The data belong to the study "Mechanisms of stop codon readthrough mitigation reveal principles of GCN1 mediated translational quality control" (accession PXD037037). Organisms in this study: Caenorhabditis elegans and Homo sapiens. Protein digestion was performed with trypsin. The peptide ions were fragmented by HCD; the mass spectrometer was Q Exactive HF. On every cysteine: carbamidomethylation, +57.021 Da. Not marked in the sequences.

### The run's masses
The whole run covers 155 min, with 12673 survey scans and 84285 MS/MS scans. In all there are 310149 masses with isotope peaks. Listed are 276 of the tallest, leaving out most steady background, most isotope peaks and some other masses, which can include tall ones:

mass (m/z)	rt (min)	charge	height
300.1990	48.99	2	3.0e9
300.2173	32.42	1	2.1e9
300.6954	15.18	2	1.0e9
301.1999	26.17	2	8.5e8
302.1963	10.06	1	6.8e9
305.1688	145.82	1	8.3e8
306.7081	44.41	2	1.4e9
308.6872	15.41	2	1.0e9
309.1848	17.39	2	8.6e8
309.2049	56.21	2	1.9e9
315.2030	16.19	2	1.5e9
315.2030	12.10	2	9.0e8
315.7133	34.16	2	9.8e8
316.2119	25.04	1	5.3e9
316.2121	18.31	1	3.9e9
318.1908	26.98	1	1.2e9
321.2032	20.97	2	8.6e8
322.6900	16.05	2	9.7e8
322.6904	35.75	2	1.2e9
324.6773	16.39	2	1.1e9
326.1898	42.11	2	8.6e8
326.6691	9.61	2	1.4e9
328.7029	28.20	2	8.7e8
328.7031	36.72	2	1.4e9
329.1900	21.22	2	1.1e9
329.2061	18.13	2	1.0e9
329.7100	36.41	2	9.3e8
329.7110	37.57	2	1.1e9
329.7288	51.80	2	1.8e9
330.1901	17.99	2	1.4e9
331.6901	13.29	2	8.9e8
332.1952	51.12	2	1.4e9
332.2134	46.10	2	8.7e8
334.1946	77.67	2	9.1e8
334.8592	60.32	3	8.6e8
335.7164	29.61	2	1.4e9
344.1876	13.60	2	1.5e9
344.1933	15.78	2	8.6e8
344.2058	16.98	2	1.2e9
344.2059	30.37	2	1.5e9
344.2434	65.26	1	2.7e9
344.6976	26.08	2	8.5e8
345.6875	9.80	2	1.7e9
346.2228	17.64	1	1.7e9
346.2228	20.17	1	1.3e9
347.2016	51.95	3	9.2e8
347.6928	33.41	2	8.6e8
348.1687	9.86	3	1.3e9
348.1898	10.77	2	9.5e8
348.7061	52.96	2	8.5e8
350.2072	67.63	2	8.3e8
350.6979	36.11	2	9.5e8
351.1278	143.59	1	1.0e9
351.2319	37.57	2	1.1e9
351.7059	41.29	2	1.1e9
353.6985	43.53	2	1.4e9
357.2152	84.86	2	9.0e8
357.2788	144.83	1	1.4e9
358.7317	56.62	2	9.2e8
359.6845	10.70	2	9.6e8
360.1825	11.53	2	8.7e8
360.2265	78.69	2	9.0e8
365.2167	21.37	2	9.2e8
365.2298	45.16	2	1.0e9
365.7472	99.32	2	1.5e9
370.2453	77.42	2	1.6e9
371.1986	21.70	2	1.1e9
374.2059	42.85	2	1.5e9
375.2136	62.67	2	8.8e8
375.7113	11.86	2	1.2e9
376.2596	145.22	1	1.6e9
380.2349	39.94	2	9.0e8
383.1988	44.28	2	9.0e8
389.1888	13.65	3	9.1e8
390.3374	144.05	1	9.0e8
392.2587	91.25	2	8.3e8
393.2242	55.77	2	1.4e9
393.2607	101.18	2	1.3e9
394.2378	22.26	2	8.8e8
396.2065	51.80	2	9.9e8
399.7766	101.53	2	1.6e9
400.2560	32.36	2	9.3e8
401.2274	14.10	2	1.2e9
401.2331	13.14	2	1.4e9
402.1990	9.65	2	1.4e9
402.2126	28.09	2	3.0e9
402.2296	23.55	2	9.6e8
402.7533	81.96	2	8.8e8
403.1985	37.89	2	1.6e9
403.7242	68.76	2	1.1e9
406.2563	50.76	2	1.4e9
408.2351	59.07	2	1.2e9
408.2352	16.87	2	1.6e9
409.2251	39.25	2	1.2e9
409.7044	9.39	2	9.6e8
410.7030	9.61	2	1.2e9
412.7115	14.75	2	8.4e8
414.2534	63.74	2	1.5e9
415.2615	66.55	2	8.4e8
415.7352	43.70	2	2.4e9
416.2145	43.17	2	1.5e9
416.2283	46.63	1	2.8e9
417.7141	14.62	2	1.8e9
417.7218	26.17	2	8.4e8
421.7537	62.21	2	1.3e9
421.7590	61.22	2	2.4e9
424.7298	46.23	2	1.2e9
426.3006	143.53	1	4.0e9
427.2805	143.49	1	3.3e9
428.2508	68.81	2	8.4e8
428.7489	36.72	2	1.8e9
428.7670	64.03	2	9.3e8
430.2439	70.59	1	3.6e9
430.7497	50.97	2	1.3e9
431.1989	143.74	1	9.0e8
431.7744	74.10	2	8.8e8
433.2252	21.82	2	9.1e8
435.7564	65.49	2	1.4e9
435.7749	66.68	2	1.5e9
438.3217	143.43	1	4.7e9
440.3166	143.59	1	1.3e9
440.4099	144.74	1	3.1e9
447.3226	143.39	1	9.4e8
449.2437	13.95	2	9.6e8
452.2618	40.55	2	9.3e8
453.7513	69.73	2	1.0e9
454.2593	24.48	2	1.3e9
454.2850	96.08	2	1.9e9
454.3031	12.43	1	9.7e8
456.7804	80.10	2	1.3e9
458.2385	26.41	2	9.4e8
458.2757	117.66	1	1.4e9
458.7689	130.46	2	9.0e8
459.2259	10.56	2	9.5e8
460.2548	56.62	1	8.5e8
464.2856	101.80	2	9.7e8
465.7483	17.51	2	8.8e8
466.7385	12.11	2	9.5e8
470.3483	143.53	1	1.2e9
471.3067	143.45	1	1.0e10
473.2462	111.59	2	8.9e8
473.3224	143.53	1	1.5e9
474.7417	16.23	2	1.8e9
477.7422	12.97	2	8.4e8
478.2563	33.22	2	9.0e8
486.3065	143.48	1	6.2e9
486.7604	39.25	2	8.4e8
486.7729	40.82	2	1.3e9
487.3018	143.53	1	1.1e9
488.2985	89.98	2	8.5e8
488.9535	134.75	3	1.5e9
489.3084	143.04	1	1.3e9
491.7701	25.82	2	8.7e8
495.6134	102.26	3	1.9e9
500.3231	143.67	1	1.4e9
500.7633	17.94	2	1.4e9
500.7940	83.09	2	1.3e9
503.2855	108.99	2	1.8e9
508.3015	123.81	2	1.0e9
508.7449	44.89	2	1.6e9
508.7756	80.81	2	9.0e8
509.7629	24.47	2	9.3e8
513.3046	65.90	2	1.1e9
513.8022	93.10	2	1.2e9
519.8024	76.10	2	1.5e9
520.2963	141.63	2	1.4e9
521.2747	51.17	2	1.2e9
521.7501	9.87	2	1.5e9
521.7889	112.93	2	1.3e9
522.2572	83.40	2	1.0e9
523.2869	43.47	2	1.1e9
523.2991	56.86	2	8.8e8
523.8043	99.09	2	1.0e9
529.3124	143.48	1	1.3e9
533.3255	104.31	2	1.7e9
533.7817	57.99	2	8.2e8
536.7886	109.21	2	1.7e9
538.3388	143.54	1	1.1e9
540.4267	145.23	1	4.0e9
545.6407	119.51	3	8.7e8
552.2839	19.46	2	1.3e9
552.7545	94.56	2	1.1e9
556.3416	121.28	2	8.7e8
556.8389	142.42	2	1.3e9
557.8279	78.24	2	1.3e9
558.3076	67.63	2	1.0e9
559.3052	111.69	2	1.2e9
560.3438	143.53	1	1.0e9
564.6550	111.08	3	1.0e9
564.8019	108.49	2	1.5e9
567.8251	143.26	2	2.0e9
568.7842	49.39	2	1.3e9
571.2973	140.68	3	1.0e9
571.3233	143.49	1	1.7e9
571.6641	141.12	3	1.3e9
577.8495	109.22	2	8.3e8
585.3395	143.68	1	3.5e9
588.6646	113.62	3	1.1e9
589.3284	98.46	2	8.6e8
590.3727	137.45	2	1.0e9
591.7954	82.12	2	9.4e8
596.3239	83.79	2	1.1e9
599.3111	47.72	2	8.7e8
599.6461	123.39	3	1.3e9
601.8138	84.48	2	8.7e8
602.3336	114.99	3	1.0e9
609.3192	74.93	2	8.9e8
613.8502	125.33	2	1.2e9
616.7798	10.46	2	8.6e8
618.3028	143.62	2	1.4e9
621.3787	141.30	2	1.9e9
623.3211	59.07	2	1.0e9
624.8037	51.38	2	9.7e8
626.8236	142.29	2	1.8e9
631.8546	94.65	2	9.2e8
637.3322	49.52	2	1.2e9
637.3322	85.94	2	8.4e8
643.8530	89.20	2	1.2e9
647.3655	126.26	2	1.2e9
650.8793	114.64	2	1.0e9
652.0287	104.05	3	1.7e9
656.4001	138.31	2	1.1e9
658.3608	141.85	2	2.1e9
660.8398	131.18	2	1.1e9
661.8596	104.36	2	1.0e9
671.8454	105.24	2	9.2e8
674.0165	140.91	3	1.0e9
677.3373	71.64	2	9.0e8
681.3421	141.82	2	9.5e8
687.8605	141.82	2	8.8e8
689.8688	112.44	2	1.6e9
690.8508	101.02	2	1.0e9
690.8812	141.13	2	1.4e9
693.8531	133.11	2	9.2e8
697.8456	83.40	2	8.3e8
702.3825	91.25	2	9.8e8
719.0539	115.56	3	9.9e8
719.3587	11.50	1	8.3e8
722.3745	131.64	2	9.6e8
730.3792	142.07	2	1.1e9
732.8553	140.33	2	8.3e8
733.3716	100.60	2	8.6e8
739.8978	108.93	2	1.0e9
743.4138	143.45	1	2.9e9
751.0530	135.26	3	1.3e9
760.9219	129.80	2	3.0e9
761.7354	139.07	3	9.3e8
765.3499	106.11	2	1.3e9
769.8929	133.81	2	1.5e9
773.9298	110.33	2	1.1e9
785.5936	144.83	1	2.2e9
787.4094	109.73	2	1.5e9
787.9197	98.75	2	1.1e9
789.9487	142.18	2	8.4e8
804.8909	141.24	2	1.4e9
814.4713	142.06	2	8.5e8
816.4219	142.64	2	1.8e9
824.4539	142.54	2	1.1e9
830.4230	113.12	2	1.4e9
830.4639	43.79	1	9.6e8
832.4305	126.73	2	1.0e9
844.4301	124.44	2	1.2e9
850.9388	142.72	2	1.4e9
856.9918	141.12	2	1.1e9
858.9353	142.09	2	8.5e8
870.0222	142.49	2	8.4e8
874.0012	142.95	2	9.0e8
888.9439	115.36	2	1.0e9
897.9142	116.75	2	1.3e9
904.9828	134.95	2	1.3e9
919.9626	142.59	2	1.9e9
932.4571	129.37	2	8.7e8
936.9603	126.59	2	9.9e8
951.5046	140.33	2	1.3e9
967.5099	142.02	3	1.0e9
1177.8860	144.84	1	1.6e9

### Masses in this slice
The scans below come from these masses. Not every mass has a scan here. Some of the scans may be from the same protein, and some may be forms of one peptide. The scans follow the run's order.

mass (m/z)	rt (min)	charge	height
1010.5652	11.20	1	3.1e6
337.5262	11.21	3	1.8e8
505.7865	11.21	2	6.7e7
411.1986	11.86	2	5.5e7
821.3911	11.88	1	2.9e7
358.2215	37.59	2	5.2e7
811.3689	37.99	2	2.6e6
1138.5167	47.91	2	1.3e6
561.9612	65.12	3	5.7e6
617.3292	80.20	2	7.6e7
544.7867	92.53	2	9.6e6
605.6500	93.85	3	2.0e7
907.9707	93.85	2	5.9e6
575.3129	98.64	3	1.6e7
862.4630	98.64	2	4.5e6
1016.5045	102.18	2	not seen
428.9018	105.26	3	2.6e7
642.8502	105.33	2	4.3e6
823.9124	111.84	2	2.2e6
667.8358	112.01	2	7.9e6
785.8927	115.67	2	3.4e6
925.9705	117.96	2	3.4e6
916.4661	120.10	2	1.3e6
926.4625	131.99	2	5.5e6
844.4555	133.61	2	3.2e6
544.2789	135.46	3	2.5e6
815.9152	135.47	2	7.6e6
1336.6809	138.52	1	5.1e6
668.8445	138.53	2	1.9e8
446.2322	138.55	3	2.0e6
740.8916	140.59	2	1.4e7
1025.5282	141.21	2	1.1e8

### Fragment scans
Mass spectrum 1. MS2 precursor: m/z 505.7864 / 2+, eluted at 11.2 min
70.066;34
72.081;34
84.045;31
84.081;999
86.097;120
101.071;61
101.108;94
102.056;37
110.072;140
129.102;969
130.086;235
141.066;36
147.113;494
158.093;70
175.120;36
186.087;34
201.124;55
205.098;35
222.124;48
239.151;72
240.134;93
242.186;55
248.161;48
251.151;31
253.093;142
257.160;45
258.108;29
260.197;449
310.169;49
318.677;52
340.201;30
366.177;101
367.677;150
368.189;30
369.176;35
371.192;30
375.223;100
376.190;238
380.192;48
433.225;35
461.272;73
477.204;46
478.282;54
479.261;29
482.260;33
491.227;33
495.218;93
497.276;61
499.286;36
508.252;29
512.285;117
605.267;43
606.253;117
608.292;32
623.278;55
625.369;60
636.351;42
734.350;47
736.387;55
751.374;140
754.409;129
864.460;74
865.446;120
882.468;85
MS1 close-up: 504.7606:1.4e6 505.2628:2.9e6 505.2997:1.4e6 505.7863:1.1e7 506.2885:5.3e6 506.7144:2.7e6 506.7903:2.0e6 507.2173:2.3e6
Ion assignments: Imm-E-18 (84.045), Imm-K-17 (84.081), Imm-L/I (86.097), Imm-Q (101.071), a1 (101.108), Imm-E (102.056), Imm-H (110.072), y1-18 (129.102), y1-17 (130.086), y1 (147.113), b2-18 (239.151), b2-17 (240.134), y2-18 (242.186), int LH (251.151), int HD (253.093), b2 (257.160), int QE (258.108), y2 (260.197), b5^2 (318.677), int LHD (366.177), b6-17^2 (367.677), b3-18 (368.189), b3-17 (369.176), int QEL (371.192), y3 (375.223), b6^2 (376.190), int ELH (380.192), y7-17^2 (433.225), int LHDL (479.261), b4-17 (482.260), int ELHD (495.218), precursor-17^2 (497.276), b4 (499.286), int QELH (508.252), y4 (512.285), y5 (625.369), b5 (636.351), b6-17 (734.350), b6 (751.374), y6 (754.409), b7 (864.460), y7-17 (865.446), y7 (882.468)
Peptide call: KQELHDLK, 99%
From: Sodium/potassium-transporting ATPase subunit alpha (eat-6, P90735)

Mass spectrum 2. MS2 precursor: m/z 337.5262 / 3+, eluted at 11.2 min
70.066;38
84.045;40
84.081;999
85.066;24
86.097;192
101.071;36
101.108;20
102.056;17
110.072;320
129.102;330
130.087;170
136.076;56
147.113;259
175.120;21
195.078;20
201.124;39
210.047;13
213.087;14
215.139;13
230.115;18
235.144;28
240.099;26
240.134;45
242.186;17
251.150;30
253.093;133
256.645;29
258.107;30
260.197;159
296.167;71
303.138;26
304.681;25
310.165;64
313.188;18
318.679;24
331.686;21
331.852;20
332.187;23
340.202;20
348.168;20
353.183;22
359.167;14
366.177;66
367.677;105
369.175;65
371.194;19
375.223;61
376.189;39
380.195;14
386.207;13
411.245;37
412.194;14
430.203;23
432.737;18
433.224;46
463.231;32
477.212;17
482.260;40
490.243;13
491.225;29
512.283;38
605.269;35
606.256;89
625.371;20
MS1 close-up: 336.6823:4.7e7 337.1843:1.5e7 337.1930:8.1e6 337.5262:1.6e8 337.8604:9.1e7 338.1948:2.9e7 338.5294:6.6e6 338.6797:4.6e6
The same neutral mass as scan 1, at another charge and at about the same time. Shared peaks include that scan's b5^2, b6^2, y1, y2, y3, y4 and y5.
Ion assignments: Imm-E-18 (84.045), Imm-K-17 (84.081), Imm-L/I (86.097), Imm-Q (101.071), a1 (101.108), Imm-E (102.056), Imm-H (110.072), y1-18 (129.102), y1-17 (130.087), y1 (147.113), int QE-28 (230.115), int QE-18 (240.099), b2-17 (240.134), y2-18 (242.186), int LH (251.150), int HD (253.093), y4^2 (256.645), int QE (258.107), y2 (260.197), b5-17^2 (310.165), y5^2 (313.188), b5^2 (318.679), precursor-17^3 (331.852), precursor-17^3 M+1 (332.187), int QEL-18 (353.183), int LHD (366.177), b6-17^2 (367.677), b3-17 (369.175), int QEL (371.194), y3 (375.223), b6^2 (376.189), int ELH (380.195), b3 (386.207), b7^2 (432.737), y7-17^2 (433.224), b4-17 (482.260), y4 (512.283), y5 (625.371)
Peptide call: KQELHDLK, 99%
From: Sodium/potassium-transporting ATPase subunit alpha (eat-6, P90735)

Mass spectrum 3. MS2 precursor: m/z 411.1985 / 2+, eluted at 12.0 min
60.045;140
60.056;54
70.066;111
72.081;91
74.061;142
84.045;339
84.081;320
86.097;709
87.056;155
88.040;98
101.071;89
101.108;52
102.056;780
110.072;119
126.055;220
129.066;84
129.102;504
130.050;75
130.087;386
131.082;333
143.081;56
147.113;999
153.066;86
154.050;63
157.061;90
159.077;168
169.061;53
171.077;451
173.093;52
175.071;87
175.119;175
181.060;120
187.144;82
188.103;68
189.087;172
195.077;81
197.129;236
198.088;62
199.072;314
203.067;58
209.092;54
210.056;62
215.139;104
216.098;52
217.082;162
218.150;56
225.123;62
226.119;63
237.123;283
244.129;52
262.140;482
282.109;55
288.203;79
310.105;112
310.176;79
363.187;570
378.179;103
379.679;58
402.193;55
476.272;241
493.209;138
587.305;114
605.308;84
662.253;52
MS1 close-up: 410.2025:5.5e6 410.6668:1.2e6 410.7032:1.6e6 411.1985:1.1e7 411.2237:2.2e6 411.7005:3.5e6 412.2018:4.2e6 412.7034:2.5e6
Ion assignments: Imm-S (60.045), Imm-T (74.061), Imm-E-18 (84.045), Imm-K-17 (84.081), Imm-L/I (86.097), Imm-D (88.040), Imm-K (101.108), a1 (102.056), y1-18 (129.102), y1-17 (130.087), y1 (147.113), int LT-28 (187.144), a2 (189.087), int LT-18 (197.129), b2-18 (199.072), int LT (215.139), b2 (217.082), y2-18 (244.129), y2 (262.140), y3 (363.187), precursor-18^2 (402.193), y4 (476.272), y5-18 (587.305), y5 (605.308)
Peptide call: ESELTDK, 99%
From: Sodium/potassium-transporting ATPase subunit alpha (eat-6, P90735)

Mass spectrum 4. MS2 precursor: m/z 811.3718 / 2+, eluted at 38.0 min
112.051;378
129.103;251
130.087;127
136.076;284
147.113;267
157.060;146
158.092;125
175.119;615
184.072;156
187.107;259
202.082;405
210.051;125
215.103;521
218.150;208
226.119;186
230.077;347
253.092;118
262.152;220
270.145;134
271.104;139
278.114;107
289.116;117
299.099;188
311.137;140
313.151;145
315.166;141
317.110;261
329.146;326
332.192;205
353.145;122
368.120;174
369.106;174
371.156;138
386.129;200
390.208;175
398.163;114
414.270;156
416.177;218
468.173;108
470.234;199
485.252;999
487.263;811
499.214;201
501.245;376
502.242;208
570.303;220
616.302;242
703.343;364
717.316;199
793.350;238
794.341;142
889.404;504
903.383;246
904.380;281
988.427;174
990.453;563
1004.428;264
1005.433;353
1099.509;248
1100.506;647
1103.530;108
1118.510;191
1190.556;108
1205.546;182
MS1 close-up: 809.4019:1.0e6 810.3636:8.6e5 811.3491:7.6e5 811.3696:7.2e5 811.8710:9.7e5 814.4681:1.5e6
Ion assignments: no assignments
Peptide call: unknown

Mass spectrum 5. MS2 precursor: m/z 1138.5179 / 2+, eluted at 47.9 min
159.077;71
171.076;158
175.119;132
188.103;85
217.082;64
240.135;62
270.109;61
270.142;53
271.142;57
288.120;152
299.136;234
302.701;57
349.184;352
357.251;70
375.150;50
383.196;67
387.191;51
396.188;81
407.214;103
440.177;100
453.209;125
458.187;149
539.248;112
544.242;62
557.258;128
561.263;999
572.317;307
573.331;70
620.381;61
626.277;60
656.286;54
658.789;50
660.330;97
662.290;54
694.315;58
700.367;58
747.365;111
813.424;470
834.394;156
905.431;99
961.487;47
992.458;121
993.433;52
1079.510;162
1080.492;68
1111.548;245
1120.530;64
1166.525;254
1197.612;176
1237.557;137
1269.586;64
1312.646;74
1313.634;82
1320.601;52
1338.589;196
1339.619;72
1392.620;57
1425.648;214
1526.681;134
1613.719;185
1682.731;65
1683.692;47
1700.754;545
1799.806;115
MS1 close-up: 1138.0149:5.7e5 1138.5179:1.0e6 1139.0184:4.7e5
Ion assignments: b2 (159.077), y1 (175.119), int ES (217.082), b3-18 (270.109), b3 (288.120), y3 (349.184), b4 (375.150), b5-18 (458.187), y5-17 (544.242), b6-18 (557.258), y5 (561.263), y6 (660.330), b7 (662.290), y7 (747.365), y8 (834.394), y9 (905.431), y10 (992.458), y11 (1079.510), y12 (1166.525), y13 (1237.557), y14-18 (1320.601), y14 (1338.589), y15 (1425.648), y16 (1526.681), y17 (1613.719), y18-18 (1682.731), y18 (1700.754), y19 (1799.806)
Peptide call: SAESTVSSTSTASSSASSVPDSSR with an M+1 precursor, 99%
From: DFDF domain-containing protein (edc-3, Q21740)

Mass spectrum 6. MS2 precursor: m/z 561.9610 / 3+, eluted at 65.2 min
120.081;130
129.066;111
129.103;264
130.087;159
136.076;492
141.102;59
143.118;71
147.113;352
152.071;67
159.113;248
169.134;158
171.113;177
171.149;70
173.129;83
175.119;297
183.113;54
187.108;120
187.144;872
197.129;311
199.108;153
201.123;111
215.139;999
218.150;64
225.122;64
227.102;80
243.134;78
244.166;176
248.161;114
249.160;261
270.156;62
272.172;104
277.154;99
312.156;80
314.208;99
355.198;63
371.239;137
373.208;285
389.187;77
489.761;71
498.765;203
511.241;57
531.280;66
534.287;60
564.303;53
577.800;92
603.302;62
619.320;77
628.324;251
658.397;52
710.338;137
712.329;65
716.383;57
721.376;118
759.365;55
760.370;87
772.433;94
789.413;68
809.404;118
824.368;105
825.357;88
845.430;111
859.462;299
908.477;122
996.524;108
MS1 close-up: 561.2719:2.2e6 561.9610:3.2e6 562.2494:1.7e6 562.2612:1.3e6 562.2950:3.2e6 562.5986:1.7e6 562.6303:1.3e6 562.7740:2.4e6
Ion assignments: y1 (175.119), a2 (215.139), b2-18 (225.122), b2 (243.134), b3-18 (312.156), y3 (371.239), y9-18^2 (489.761), y9^2 (498.765), y10^2 (534.287), y11^2 (577.800), y12-18^2 (619.320), y12^2 (628.324), y14^2 (721.376), y7 (772.433), y8 (859.462), y9 (996.524)
Peptide call: EISVTSAHSNSSLPVR, 99%
From: Uncharacterized protein ZK512.8 (ZK512.8, P34646)
Likely also present: LYEITEEPK, 2+, precursor 561.29. Ions: y1 (147.113), y2 (244.166), b2 (277.154), y3 (373.208), y5 (603.302), y6 (716.383), y7 (845.430)

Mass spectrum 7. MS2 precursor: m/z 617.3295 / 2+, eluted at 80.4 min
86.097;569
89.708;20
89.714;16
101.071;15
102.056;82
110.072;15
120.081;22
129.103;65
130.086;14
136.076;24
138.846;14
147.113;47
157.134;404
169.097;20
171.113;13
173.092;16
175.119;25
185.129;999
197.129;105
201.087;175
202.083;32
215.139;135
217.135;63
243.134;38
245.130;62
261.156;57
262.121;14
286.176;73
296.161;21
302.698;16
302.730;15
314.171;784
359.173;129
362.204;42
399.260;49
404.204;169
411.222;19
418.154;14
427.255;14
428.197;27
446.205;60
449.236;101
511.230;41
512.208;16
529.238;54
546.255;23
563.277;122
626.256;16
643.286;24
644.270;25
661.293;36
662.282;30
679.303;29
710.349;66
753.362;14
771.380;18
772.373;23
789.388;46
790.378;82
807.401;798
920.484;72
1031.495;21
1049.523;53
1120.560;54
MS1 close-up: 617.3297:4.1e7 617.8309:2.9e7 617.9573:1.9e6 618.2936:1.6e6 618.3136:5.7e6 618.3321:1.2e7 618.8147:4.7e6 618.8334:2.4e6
Ion assignments: Imm-L/I (86.097), Imm-E (102.056), Imm-F (120.081), y1-18 (129.103), y1-17 (130.086), y1 (147.113), a2 (157.134), int AE-28 (173.092), b2 (185.129), int AE (201.087), int NS (202.083), int EI-28 (215.139), int PF-28 (217.135), int EI (243.134), int PF (245.130), y2 (261.156), int FN (262.121), a3 (286.176), b3-18 (296.161), b3 (314.171), int PFN (359.173), y3 (362.204), a4 (399.260), y7^2 (404.204), int AEIP (411.222), b4 (427.255), int PFNS (446.205), y4 (449.236), y5-17 (546.255), y5 (563.277), int PFNSTN (661.293), y6 (710.349), y7-18 (789.388), y7-17 (790.378), y7 (807.401), y8 (920.484), y9 (1049.523), y10 (1120.560)
Peptide call: IAEIPFNSTNK, 99%
From: Sodium/potassium-transporting ATPase subunit alpha (eat-6, P90735)

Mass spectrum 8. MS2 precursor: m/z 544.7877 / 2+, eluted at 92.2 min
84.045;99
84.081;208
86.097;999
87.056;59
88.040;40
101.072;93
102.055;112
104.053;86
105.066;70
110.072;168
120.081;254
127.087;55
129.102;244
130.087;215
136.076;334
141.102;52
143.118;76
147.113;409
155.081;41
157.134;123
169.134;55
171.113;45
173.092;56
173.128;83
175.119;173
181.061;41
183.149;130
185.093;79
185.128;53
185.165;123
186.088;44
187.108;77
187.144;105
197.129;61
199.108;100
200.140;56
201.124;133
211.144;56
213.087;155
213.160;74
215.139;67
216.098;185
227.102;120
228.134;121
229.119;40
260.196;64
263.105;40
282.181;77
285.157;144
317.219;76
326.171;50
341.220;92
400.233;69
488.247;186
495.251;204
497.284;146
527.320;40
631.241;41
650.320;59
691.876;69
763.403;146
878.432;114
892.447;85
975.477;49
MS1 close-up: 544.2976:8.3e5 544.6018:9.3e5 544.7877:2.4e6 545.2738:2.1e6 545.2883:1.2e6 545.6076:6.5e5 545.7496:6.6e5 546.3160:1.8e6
Ion assignments: Imm-E-18 (84.045), Imm-K-17 (84.081), Imm-L/I (86.097), Imm-D (88.040), Imm-E (102.055), y1-18 (129.102), y1-17 (130.087), y1 (147.113), a2 (183.149), b2 (211.144), y2 (260.196), b3 (326.171), y8^2 (488.247), y5 (650.320), y6 (763.403), y7 (878.432), y8 (975.477)
Peptide call: LPDIECTLK, 99%
From: Nucleolar complex protein 2 homolog (pro-2, O17580)

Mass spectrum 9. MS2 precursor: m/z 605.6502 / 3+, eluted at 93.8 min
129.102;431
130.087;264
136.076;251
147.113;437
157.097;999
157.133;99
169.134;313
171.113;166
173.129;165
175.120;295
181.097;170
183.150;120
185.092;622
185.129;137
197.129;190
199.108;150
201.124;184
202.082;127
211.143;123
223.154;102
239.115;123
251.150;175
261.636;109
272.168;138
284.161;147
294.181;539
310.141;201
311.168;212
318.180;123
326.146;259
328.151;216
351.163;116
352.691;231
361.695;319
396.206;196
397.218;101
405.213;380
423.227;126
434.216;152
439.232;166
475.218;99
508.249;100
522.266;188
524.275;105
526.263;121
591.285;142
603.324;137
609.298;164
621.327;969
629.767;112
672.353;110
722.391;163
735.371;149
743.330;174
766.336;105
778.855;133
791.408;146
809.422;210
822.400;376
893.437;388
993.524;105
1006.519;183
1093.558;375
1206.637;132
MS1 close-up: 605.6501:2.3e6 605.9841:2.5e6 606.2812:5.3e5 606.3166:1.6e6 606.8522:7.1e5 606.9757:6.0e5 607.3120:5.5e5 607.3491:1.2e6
Ion assignments: y1-18 (129.102), y1-17 (130.087), y1 (147.113), a2 (157.097), int LA-28 (157.133), int PV-28 (169.134), int PT-28 (171.113), int LS-28 (173.129), int PT-18 (181.097), b2 (185.092), int LA (185.129), int PV (197.129), int PT (199.108), int LS (201.124), int SN (202.082), int HL-28 (223.154), int TH (239.115), int HL (251.150), b3 (284.161), y2 (294.181), int PTE-18 (310.141), y5^2 (311.168), int STH (326.146), int PTE (328.151), b7-18^2 (352.691), b7^2 (361.695), b8-18^2 (396.206), b8^2 (405.213), y3 (423.227), int STHL (439.232), int PTEF (475.218), int PVSTH (522.266), y4 (524.275), b6-18 (591.285), y5-18 (603.324), b6 (609.298), y5 (621.327), y12^2 (672.353), b7 (722.391), y6 (735.371), b8-18 (791.408), b8 (809.422), y7 (822.400), y8 (893.437), b10 (993.524), y9 (1006.519), y10 (1093.558), y11 (1206.637)
Peptide call: SPVSTHLSLASNPTEFK, 99%
From: Uncharacterized protein ZK512.8 (ZK512.8, P34646)

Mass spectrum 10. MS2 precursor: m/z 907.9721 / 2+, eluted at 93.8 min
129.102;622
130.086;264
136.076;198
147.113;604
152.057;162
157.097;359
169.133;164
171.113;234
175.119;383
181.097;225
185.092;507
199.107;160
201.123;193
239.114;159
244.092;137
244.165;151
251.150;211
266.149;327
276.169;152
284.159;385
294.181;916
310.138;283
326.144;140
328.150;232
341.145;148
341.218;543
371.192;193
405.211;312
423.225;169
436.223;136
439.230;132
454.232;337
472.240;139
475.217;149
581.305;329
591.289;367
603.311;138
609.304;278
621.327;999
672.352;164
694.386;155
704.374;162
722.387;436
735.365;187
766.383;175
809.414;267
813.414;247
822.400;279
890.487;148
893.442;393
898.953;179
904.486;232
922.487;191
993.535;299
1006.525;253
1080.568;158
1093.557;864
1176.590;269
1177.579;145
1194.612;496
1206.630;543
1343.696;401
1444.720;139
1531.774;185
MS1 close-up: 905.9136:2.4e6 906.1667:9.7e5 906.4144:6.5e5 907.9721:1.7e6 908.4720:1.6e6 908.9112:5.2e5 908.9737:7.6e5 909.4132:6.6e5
Same neutral mass as scan 9, in a different charge state and at about the same time. The peaks in common include that scan's y5, y6, y7, y8, y9, y10, y11 and y12^2.
Ion assignments: y1-18 (129.102), y1-17 (130.086), y1 (147.113), a2 (157.097), int PT-28 (171.113), int PT-18 (181.097), b2 (185.092), int PT (199.107), int LS (201.123), int TH (239.114), int HL (251.150), b3-18 (266.149), y2-18 (276.169), b3 (284.159), y2 (294.181), int PTE-18 (310.138), int STH (326.144), int PTE (328.150), b4 (371.192), b8^2 (405.211), y3 (423.225), int STHL (439.230), b5-18 (454.232), b5 (472.240), int PTEF (475.217), a6 (581.305), b6-18 (591.289), y5-18 (603.311), b6 (609.304), y5 (621.327), y12^2 (672.352), a7 (694.386), b7-18 (704.374), b7 (722.387), y6 (735.365), y14^2 (766.383), b8 (809.414), y7 (822.400), y8 (893.442), precursor-18^2 (898.953), b9-18 (904.486), b9 (922.487), b10 (993.535), y9 (1006.525), b11 (1080.568), y10 (1093.557), b12-18 (1176.590), b12-17 (1177.579), b12 (1194.612), y11 (1206.630), y12 (1343.696), y14 (1531.774)
Peptide call: SPVSTHLSLASNPTEFK, 99%
From: Uncharacterized protein ZK512.8 (ZK512.8, P34646)

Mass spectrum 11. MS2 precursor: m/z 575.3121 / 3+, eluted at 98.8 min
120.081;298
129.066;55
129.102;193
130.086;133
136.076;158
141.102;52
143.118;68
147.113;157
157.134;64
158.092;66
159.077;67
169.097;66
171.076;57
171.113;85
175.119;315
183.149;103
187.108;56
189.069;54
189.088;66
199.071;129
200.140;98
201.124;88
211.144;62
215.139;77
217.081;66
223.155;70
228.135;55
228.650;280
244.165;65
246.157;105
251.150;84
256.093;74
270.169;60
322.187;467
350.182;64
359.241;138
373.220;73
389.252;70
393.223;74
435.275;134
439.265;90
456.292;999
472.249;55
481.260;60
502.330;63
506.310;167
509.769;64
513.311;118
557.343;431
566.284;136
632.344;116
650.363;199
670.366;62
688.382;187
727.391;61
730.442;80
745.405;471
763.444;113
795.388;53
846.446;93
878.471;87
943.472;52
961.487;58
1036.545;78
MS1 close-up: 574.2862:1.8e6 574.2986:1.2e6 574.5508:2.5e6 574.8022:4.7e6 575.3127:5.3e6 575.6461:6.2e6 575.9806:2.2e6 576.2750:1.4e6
Ion assignments: int GL-28 (143.118), a2 (157.134), y1-17 (158.092), int AS (159.077), int GL (171.113), y1 (175.119), int PI-28 (183.149), int GM (189.069), int DT-28 (189.088), int DT-18 (199.071), int PI (211.144), int DT (217.081), int HL-28 (223.155), y4^2 (228.650), y2 (246.157), int HL (251.150), y5-18^2 (270.169), b3 (322.187), y3 (359.241), b8-18^2 (373.220), int AHLA (393.223), b4 (435.275), y4-17 (439.265), y4 (456.292), b10-18^2 (481.260), b5 (506.310), b11-18^2 (509.769), y5 (557.343), b7-18 (632.344), b7 (650.363), y6-18 (670.366), y6 (688.382), y7-18 (727.391), y7 (745.405), b8 (763.444), y8 (846.446), b9 (878.471), y9-18 (943.472), y9 (961.487), b11 (1036.545)
Peptide call: IAHLASGLDTGMTPIAR, 99%
From: Sodium/potassium-transporting ATPase subunit alpha (eat-6, P90735)

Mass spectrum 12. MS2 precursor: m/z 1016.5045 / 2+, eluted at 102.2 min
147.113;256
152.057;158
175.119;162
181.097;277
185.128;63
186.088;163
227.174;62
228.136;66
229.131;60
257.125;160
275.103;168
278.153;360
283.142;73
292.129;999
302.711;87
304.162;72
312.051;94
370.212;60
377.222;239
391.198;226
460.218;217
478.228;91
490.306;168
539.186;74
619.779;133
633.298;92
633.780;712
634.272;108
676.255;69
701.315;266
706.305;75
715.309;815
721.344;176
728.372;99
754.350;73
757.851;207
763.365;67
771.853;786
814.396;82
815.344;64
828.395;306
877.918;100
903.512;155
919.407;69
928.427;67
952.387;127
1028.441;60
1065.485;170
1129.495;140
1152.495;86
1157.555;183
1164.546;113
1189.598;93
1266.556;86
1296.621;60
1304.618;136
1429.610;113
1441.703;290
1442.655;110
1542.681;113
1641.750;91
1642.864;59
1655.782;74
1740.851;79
Ion assignments: y1 (147.113), int LL (227.174), int QV (228.136), b2-17 (275.103), y2 (278.153), b2 (292.129), y3 (377.222), b3 (391.198), b4-18 (460.218), b4 (478.228), y4 (490.306), b11^2 (633.780), b12-18^2 (706.305), b12^2 (715.309), y12^2 (721.344), b6 (728.372), b13^2 (771.853), b14^2 (828.395), b15^2 (877.918), y7 (903.512), b10 (1129.495), y10 (1189.598), b11 (1266.556), y11 (1304.618), b12 (1429.610), y12 (1441.703), b13 (1542.681), b14 (1655.782)
Peptide call: YQVSIHDNGDHYLLVMK, 99%
From: Sodium/potassium-transporting ATPase subunit alpha (eat-6, P90735)

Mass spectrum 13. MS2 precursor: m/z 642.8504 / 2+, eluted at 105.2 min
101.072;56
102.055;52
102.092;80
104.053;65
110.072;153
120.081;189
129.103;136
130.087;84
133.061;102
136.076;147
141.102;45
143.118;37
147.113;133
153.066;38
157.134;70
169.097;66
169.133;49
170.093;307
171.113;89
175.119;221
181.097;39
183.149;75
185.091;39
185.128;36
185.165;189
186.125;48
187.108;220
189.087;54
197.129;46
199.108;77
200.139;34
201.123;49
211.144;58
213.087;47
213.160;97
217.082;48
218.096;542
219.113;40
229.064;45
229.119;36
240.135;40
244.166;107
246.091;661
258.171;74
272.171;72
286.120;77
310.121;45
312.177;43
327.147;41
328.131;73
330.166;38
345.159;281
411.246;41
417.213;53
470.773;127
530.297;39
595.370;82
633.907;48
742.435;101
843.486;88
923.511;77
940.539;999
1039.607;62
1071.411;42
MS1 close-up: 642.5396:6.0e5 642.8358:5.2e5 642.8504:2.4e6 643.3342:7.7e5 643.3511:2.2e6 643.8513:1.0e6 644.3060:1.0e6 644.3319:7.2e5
Ion assignments: Imm-M (104.053), Imm-H (110.072), Imm-F (120.081), int AL-28 (157.134), int VP-28 (169.133), int PT-28 (171.113), y1 (175.119), int PT-18 (181.097), int AL (185.128), int LV-28 (185.165), int VP (197.129), int PT (199.108), int LV (213.160), a2 (218.096), int FA (219.113), b2-17 (229.064), b2 (246.091), y2 (312.177), b3-18 (327.147), b3-17 (328.131), b3 (345.159), y3 (411.246), int PTFA (417.213), y8^2 (470.773), int PTFAL (530.297), y5 (595.370), y6 (742.435), y7 (843.486), y8-17 (923.511), y8 (940.539), y9 (1039.607)
Peptide call: NMVPTFALVHR, 99%
From: Sodium/potassium-transporting ATPase subunit alpha (eat-6, P90735)

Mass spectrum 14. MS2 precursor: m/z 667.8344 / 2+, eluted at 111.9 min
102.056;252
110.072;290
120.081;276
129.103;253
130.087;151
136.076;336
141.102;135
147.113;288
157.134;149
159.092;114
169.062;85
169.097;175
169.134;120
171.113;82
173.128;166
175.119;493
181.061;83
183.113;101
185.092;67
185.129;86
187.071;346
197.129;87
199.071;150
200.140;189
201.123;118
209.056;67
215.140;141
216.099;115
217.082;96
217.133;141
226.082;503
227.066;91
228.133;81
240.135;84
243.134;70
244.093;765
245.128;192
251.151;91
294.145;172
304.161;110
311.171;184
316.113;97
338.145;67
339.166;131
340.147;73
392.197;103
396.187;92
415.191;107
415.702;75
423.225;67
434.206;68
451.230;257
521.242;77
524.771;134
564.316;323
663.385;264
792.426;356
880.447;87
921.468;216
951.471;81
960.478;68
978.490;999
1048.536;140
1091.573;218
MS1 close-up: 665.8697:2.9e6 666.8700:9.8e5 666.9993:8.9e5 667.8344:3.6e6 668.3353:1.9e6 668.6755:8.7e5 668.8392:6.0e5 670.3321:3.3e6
Ion assignments: a1 (102.056), Imm-F (120.081), int GE-18 (169.062), int IG (171.113), y1 (175.119), int GE (187.071), int NI-28 (200.140), a2 (216.099), b2-18 (226.082), b2-17 (227.066), int NI (228.133), b2 (244.093), y2 (304.161), int GEE (316.113), b3-18 (339.166), b3-17 (340.147), b4-18 (396.187), y3-17 (434.206), y3 (451.230), y4 (564.316), y5 (663.385), y6 (792.426), y7 (921.468), y8-18 (960.478), y8 (978.490), y9 (1091.573)
Peptide call: ENIGEEVLFER, 99%
From: CRAL-TRIO domain-containing protein (ctg-2, Q22467)

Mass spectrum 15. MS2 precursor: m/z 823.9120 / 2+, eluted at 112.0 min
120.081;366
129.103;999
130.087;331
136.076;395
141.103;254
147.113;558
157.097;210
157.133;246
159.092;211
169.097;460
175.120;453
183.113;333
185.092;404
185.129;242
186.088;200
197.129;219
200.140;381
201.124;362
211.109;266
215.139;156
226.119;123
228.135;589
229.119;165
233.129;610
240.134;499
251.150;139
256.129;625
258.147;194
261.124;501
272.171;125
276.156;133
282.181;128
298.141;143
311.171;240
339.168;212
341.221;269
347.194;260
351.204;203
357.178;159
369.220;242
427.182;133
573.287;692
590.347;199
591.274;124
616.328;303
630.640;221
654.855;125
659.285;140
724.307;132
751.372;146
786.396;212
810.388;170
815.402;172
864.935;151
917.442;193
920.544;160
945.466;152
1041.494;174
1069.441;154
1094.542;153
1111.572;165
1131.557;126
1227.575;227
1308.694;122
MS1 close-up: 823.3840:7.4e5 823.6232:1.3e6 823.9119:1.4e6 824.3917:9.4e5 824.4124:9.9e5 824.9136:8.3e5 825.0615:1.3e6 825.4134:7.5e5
Ion assignments: y1-18 (129.103), y1-17 (130.087), y1 (147.113), a2 (157.097), b2 (185.092), a3 (228.135), b3 (256.129), y2-18 (258.147), y2 (276.156), int PAI (282.181), int PEA (298.141), int GGVP (311.171), a4 (341.221), y3 (347.194), b4-18 (351.204), b4 (369.220), int PEAE (427.182), y5 (573.287), y8 (786.396), precursor-17^2 (815.402), y9 (917.442), y11 (1131.557)
Peptide call: SPAIM(+15.99)TLMGGVPEAEK, 99%
From: Uncharacterized protein ZK512.8 (ZK512.8, P34646)

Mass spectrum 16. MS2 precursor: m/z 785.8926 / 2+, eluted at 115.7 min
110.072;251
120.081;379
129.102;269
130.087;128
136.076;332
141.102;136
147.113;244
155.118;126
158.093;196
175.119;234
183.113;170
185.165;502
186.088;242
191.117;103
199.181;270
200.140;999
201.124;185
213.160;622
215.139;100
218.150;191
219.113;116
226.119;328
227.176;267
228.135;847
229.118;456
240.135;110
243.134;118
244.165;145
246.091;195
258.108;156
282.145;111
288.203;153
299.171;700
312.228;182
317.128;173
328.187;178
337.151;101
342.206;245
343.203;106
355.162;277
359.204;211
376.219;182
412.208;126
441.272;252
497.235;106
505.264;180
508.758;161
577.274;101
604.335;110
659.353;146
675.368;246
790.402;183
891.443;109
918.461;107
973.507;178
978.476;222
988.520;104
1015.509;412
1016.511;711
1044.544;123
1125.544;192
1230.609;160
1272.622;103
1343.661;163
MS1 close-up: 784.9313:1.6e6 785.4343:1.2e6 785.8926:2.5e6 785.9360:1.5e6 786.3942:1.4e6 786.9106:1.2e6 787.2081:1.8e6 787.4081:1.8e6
Ion assignments: Imm-F (120.081), y1-18 (129.102), y1-17 (130.087), y1 (147.113), a2 (200.140), y2-17 (201.124), y2 (218.150), b2 (228.135), b3-17 (282.145), b3 (299.171), y4 (376.219), y5 (505.264), y6 (604.335), y7 (675.368), y8 (790.402), y9 (891.443), y10 (978.476), y11 (1125.544), y12 (1272.622), y13 (1343.661)
Peptide call: NIAFFSTN(+0.98)AVEGTAK, 99%
From: Sodium/potassium-transporting ATPase subunit alpha (eat-6, P90735)

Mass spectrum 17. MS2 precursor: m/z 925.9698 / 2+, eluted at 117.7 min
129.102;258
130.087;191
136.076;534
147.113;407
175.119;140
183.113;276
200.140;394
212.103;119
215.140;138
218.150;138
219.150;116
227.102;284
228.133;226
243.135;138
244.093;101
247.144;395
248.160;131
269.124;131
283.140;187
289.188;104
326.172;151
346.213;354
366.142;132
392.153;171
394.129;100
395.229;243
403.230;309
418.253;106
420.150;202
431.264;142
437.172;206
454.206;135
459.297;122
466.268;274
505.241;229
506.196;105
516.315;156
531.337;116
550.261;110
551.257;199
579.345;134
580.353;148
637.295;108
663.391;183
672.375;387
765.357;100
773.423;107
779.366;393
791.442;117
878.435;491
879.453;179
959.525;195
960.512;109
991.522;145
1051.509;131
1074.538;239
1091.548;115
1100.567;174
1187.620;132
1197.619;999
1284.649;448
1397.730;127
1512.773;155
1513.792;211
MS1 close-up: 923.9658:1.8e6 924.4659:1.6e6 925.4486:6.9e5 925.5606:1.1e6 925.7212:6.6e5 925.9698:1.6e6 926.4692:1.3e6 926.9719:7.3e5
Ion assignments: y1-18 (129.102), y1-17 (130.087), y1 (147.113), b3 (269.124), int PNA (283.140), b4-17 (366.142), int LSPP (395.229), b5 (454.206), b6-17 (550.261), b7-17 (637.295), y5 (672.375), y6 (773.423), y9 (1100.567), y10 (1197.619), y11 (1284.649), y12 (1397.730)
Peptide call: NGPNALSPPETTPEWIK, 99%
From: Sodium/potassium-transporting ATPase subunit alpha (eat-6, P90735)

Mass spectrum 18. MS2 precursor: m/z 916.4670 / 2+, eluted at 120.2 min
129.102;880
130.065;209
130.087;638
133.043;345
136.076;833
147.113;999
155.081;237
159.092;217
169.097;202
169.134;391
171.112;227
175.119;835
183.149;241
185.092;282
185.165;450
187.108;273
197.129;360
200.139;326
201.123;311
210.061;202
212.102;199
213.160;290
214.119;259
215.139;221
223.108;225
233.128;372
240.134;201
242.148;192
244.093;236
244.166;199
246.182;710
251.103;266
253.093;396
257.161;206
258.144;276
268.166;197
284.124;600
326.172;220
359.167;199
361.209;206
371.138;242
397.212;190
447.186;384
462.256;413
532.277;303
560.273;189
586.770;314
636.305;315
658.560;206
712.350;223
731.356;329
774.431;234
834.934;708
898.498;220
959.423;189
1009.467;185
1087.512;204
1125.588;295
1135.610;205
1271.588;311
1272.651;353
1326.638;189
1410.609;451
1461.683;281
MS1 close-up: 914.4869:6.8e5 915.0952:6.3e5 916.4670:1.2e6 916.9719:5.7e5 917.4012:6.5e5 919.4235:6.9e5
Ion assignments: y1-18 (129.102), y1-17 (130.087), Imm-Y (136.076), y1 (147.113), a2 (233.128), y2 (246.182), int PGE (284.124), y3 (361.209), b4 (447.186), y4 (462.256), a5 (532.277), b5 (560.273), b10^2 (586.770), b11^2 (636.305), y7 (774.431), y15^2 (834.934), b8 (959.423), y10 (1125.588), b11 (1271.588), y11 (1272.651)
Peptide call: YPGEIFDHVNVVTDVK, 99%
From: DFDF domain-containing protein (edc-3, Q21740)

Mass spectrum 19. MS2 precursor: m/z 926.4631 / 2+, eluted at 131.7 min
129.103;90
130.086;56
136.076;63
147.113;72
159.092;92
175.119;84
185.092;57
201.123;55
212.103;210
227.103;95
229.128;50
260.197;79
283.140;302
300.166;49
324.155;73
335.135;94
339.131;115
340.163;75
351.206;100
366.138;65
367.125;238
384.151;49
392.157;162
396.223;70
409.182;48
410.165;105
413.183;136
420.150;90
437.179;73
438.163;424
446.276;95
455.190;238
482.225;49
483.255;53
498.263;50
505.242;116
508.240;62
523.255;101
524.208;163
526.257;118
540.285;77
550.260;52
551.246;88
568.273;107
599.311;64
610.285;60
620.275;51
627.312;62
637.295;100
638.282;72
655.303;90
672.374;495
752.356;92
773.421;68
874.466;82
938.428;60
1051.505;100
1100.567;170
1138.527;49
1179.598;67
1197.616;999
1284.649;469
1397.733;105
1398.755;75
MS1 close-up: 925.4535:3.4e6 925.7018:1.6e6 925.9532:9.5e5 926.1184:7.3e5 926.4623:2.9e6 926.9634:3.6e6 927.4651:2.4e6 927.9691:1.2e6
Against scan 17, the neutral mass is about 0.99 Da heavier. Recurring here: scan 17's y1, y5, y6, y9, y10, y11 and y12. Moved by the same mass: that scan's b5 to 455.190.
Ion assignments: y1-18 (129.103), y1-17 (130.086), y1 (147.113), Imm-W (159.092), int SP (185.092), int LS (201.123), int PN (212.103), int PE (227.103), y2 (260.197), int PNA (283.140), int PPE (324.155), int GPNA (340.163), b4-18 (366.138), b4-17 (367.125), b4 (384.151), int PNAL (396.223), int PEW (413.183), b5-18 (437.179), b5-17 (438.163), y3 (446.276), b5 (455.190), int PNALS (483.255), b6-18 (550.260), b6-17 (551.246), b6 (568.273), y10^2 (599.311), a7 (627.312), b7-18 (637.295), b7-17 (638.282), b7 (655.303), y5 (672.374), b8 (752.356), y6 (773.421), y7 (874.466), y9 (1100.567), y10-18 (1179.598), y10 (1197.616), y11 (1284.649), y12 (1397.733)
Peptide call: N(+0.98)GPNALSPPETTPEWIK, 70%; or NGPN(+0.98)ALSPPETTPEWIK, 25%
Positional isomers that this scan does not fully resolve.
From: Sodium/potassium-transporting ATPase subunit alpha (eat-6, P90735)

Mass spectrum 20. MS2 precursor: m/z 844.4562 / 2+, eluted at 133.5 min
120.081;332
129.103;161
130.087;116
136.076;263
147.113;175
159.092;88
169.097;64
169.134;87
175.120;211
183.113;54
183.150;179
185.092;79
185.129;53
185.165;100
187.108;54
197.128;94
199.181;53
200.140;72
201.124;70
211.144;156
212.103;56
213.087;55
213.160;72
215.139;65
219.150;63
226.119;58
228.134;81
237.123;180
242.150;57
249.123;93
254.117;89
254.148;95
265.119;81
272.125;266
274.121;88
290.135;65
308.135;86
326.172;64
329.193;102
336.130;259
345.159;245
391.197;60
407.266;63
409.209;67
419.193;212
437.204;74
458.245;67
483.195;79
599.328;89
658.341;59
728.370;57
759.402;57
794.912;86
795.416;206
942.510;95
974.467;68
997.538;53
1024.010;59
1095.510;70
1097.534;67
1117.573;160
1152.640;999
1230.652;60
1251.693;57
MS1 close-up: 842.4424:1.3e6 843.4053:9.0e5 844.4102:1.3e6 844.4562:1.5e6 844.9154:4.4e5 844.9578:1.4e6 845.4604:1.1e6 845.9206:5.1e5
Ion assignments: Imm-F (120.081), y1 (175.120), b3-18 (272.125), b3 (290.135), y3 (329.193), a4 (409.209), b4-18 (419.193), b4 (437.204), y6 (599.328), y7 (728.370), y9 (942.510), y11 (1152.640)
Peptide call: STTFVPITLEGNVPGR, 99%
From: CRAL-TRIO domain-containing protein (ctg-2, Q22467)

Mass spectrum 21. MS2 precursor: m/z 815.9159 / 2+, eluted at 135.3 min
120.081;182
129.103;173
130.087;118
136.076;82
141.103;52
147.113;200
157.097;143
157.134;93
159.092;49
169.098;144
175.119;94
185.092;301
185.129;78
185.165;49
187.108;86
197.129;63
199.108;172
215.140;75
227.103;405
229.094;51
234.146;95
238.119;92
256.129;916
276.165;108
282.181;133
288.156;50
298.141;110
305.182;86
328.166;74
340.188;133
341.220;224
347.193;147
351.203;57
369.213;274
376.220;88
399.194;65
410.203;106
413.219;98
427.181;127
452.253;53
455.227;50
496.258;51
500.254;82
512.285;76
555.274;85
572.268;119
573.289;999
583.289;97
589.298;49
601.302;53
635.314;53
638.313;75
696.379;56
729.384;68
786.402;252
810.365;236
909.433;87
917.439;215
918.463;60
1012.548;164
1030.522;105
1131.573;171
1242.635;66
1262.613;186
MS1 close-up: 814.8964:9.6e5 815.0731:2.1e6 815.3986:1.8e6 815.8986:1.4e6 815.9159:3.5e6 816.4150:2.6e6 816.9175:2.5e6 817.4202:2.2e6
Compared with scan 15, this peptide measures about 15.99 Da lighter. Recurring here: that scan's b3, b4, y1, y3, y5, y8, y9 and y11.
Ion assignments: y1-18 (129.103), y1-17 (130.087), int PA-28 (141.103), y1 (147.113), a2 (157.097), int AI-28 (157.134), int PA (169.098), b2 (185.092), int AI (185.129), int VP (197.129), int PE-28 (199.108), int TL (215.140), int PE (227.103), b3-18 (238.119), b3 (256.129), int PAI (282.181), int PEA (298.141), a4 (341.220), y3 (347.193), b4-18 (351.203), b4 (369.213), int PEAE (427.181), b5 (500.254), y5-18 (555.274), y5 (573.289), b6-18 (583.289), b6 (601.302), b7-18 (696.379), y7 (729.384), y8 (786.402), y9 (917.439), y10 (1030.522), y11 (1131.573), y12 (1262.613)
Peptide call: SPAIMTLMGGVPEAEK, 99%
From: Uncharacterized protein ZK512.8 (ZK512.8, P34646)

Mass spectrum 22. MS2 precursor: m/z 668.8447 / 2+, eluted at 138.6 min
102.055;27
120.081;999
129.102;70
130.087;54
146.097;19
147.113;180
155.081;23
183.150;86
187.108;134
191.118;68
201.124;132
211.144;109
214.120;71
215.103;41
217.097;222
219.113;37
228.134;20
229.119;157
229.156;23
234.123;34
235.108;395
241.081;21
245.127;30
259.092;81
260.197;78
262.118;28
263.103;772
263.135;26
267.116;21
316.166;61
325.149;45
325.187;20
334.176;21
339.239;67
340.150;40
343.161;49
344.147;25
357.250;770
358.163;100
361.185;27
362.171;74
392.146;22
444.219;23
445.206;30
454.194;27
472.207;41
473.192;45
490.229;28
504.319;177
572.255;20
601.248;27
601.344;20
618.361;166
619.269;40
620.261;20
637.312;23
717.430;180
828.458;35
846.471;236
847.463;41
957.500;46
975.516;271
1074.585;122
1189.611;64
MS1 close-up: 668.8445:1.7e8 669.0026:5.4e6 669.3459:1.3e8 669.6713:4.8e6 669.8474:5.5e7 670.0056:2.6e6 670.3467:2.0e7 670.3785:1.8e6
Ion assignments: Imm-E (102.055), Imm-F (120.081), y1-18 (129.102), y1-17 (130.087), y1 (147.113), int PL-28 (183.150), int DV-28 (187.108), int VE-28 (201.124), int PL (211.144), int VN (214.120), int DV (215.103), int VE (229.119), int NF-28 (234.123), a2 (235.108), int EE-18 (241.081), int FP (245.127), int EE (259.092), y2 (260.197), int NF (262.118), b2 (263.103), int EVN-18 (325.149), a3 (334.176), y3-18 (339.239), int VEE-18 (340.150), int EVN (343.161), int DVE (344.147), y3 (357.250), int VEE (358.163), int VNF (361.185), b3 (362.171), int EEVN (472.207), int DVEE (473.192), int EVNF (490.229), y4 (504.319), y5 (618.361), b5 (620.261), y6 (717.430), y7-18 (828.458), y7 (846.471), y8-18 (957.500), y8 (975.516), y9 (1074.585), y10 (1189.611)
Peptide call: FDVEEVNFPLK, 99%
From: Sodium/potassium-transporting ATPase subunit alpha (eat-6, P90735)

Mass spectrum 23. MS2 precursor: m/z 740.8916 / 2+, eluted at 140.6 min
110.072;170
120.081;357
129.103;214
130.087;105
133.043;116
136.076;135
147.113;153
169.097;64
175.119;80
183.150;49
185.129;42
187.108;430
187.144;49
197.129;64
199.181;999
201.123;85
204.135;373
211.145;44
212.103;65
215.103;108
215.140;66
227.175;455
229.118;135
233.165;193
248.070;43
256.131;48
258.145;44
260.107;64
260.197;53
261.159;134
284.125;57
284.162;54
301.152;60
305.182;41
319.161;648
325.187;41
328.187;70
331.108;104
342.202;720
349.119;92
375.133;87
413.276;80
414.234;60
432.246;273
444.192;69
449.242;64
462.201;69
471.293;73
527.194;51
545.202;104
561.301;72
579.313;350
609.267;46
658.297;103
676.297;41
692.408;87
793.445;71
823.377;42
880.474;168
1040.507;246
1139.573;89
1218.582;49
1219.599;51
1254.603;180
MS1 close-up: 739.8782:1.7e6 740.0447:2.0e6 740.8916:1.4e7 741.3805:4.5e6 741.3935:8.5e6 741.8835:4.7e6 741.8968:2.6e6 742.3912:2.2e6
Ion assignments: Imm-F (120.081), y1-18 (129.103), y1-17 (130.087), Imm-C(cam) (133.043), y1 (147.113), y2-17 (187.108), int TI-28 (187.144), int TI-18 (197.129), a2 (199.181), int LD-28 (201.123), y2 (204.135), int DV (215.103), int TI (215.140), b2 (227.175), int LD (229.118), int IF-28 (233.165), int CS (248.070), int VC (260.107), int IF (261.159), y3-18 (301.152), y3 (319.161), int LDV (328.187), int CST-18 (331.108), b3 (342.202), int CST (349.119), int DVC (375.133), y4-18 (414.234), y4 (432.246), int STIF (449.242), int CSTI (462.201), y5 (579.313), y7 (793.445), y8 (880.474), y9 (1040.507), y10 (1139.573), y11 (1254.603)
Peptide call: ILDVCSTIFLN(+0.98)GK, 99%
From: Sodium/potassium-transporting ATPase subunit alpha (eat-6, P90735)

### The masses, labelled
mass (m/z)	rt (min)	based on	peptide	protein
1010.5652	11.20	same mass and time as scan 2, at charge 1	KQELHDLK	eat-6
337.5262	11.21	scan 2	KQELHDLK	eat-6
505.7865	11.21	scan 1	KQELHDLK	eat-6
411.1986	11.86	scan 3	ESELTDK	eat-6
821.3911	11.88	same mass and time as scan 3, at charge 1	ESELTDK	eat-6
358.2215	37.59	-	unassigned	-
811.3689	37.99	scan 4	unassigned	-
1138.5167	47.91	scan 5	SAESTVSSTSTASSSASSVPDSSR with an M+1 precursor	edc-3
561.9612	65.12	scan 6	EISVTSAHSNSSLPVR	ZK512.8
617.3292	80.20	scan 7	IAEIPFNSTNK	eat-6
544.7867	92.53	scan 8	LPDIECTLK	pro-2
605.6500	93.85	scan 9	SPVSTHLSLASNPTEFK	ZK512.8
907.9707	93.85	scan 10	SPVSTHLSLASNPTEFK	ZK512.8
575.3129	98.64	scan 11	IAHLASGLDTGMTPIAR	eat-6
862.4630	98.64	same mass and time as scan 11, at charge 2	IAHLASGLDTGMTPIAR	eat-6
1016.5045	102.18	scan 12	YQVSIHDNGDHYLLVMK	eat-6
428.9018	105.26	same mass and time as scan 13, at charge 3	NMVPTFALVHR	eat-6
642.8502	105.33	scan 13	NMVPTFALVHR	eat-6
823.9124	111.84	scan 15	SPAIM(+15.99)TLMGGVPEAEK	ZK512.8
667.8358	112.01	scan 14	ENIGEEVLFER	ctg-2
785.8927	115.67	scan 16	NIAFFSTN(+0.98)AVEGTAK	eat-6
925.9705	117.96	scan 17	NGPNALSPPETTPEWIK	eat-6
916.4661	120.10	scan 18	YPGEIFDHVNVVTDVK	edc-3
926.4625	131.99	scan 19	N(+0.98)GPNALSPPETTPEWIK (site uncertain)	eat-6
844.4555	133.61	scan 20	STTFVPITLEGNVPGR	ctg-2
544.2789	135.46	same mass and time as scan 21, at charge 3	SPAIMTLMGGVPEAEK	ZK512.8
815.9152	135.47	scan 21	SPAIMTLMGGVPEAEK	ZK512.8
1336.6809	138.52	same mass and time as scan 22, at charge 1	FDVEEVNFPLK	eat-6
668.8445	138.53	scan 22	FDVEEVNFPLK	eat-6
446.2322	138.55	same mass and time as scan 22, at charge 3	FDVEEVNFPLK	eat-6
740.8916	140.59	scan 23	ILDVCSTIFLN(+0.98)GK	eat-6
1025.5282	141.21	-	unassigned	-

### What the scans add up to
- Scans 1, 2, 3, 7, 11, 12, 13, 16, 17, 19, 22 and 23: 10 peptides of Sodium/potassium-transporting ATPase subunit alpha (eat-6, P90735). These scans cover residues 7-14, 53-69, 141-151, 219-233, 248-264, 454-481, 487-506 and 544-554 of its 996 residues.
- Scans 5 and 18: 2 peptides of DFDF domain-containing protein (edc-3, Q21740). These scans cover residues 94-117 and 417-432 of its 566 residues.
- Scans 6, 9, 10, 15 and 21: 3 peptides of Uncharacterized protein ZK512.8 (ZK512.8, P34646). These scans cover residues 43-59 and 93-124 of its 171 residues.
- Scans 14 and 20: 2 peptides of CRAL-TRIO domain-containing protein (ctg-2, Q22467). These scans cover residues 251-261 and 307-322 of its 408 residues.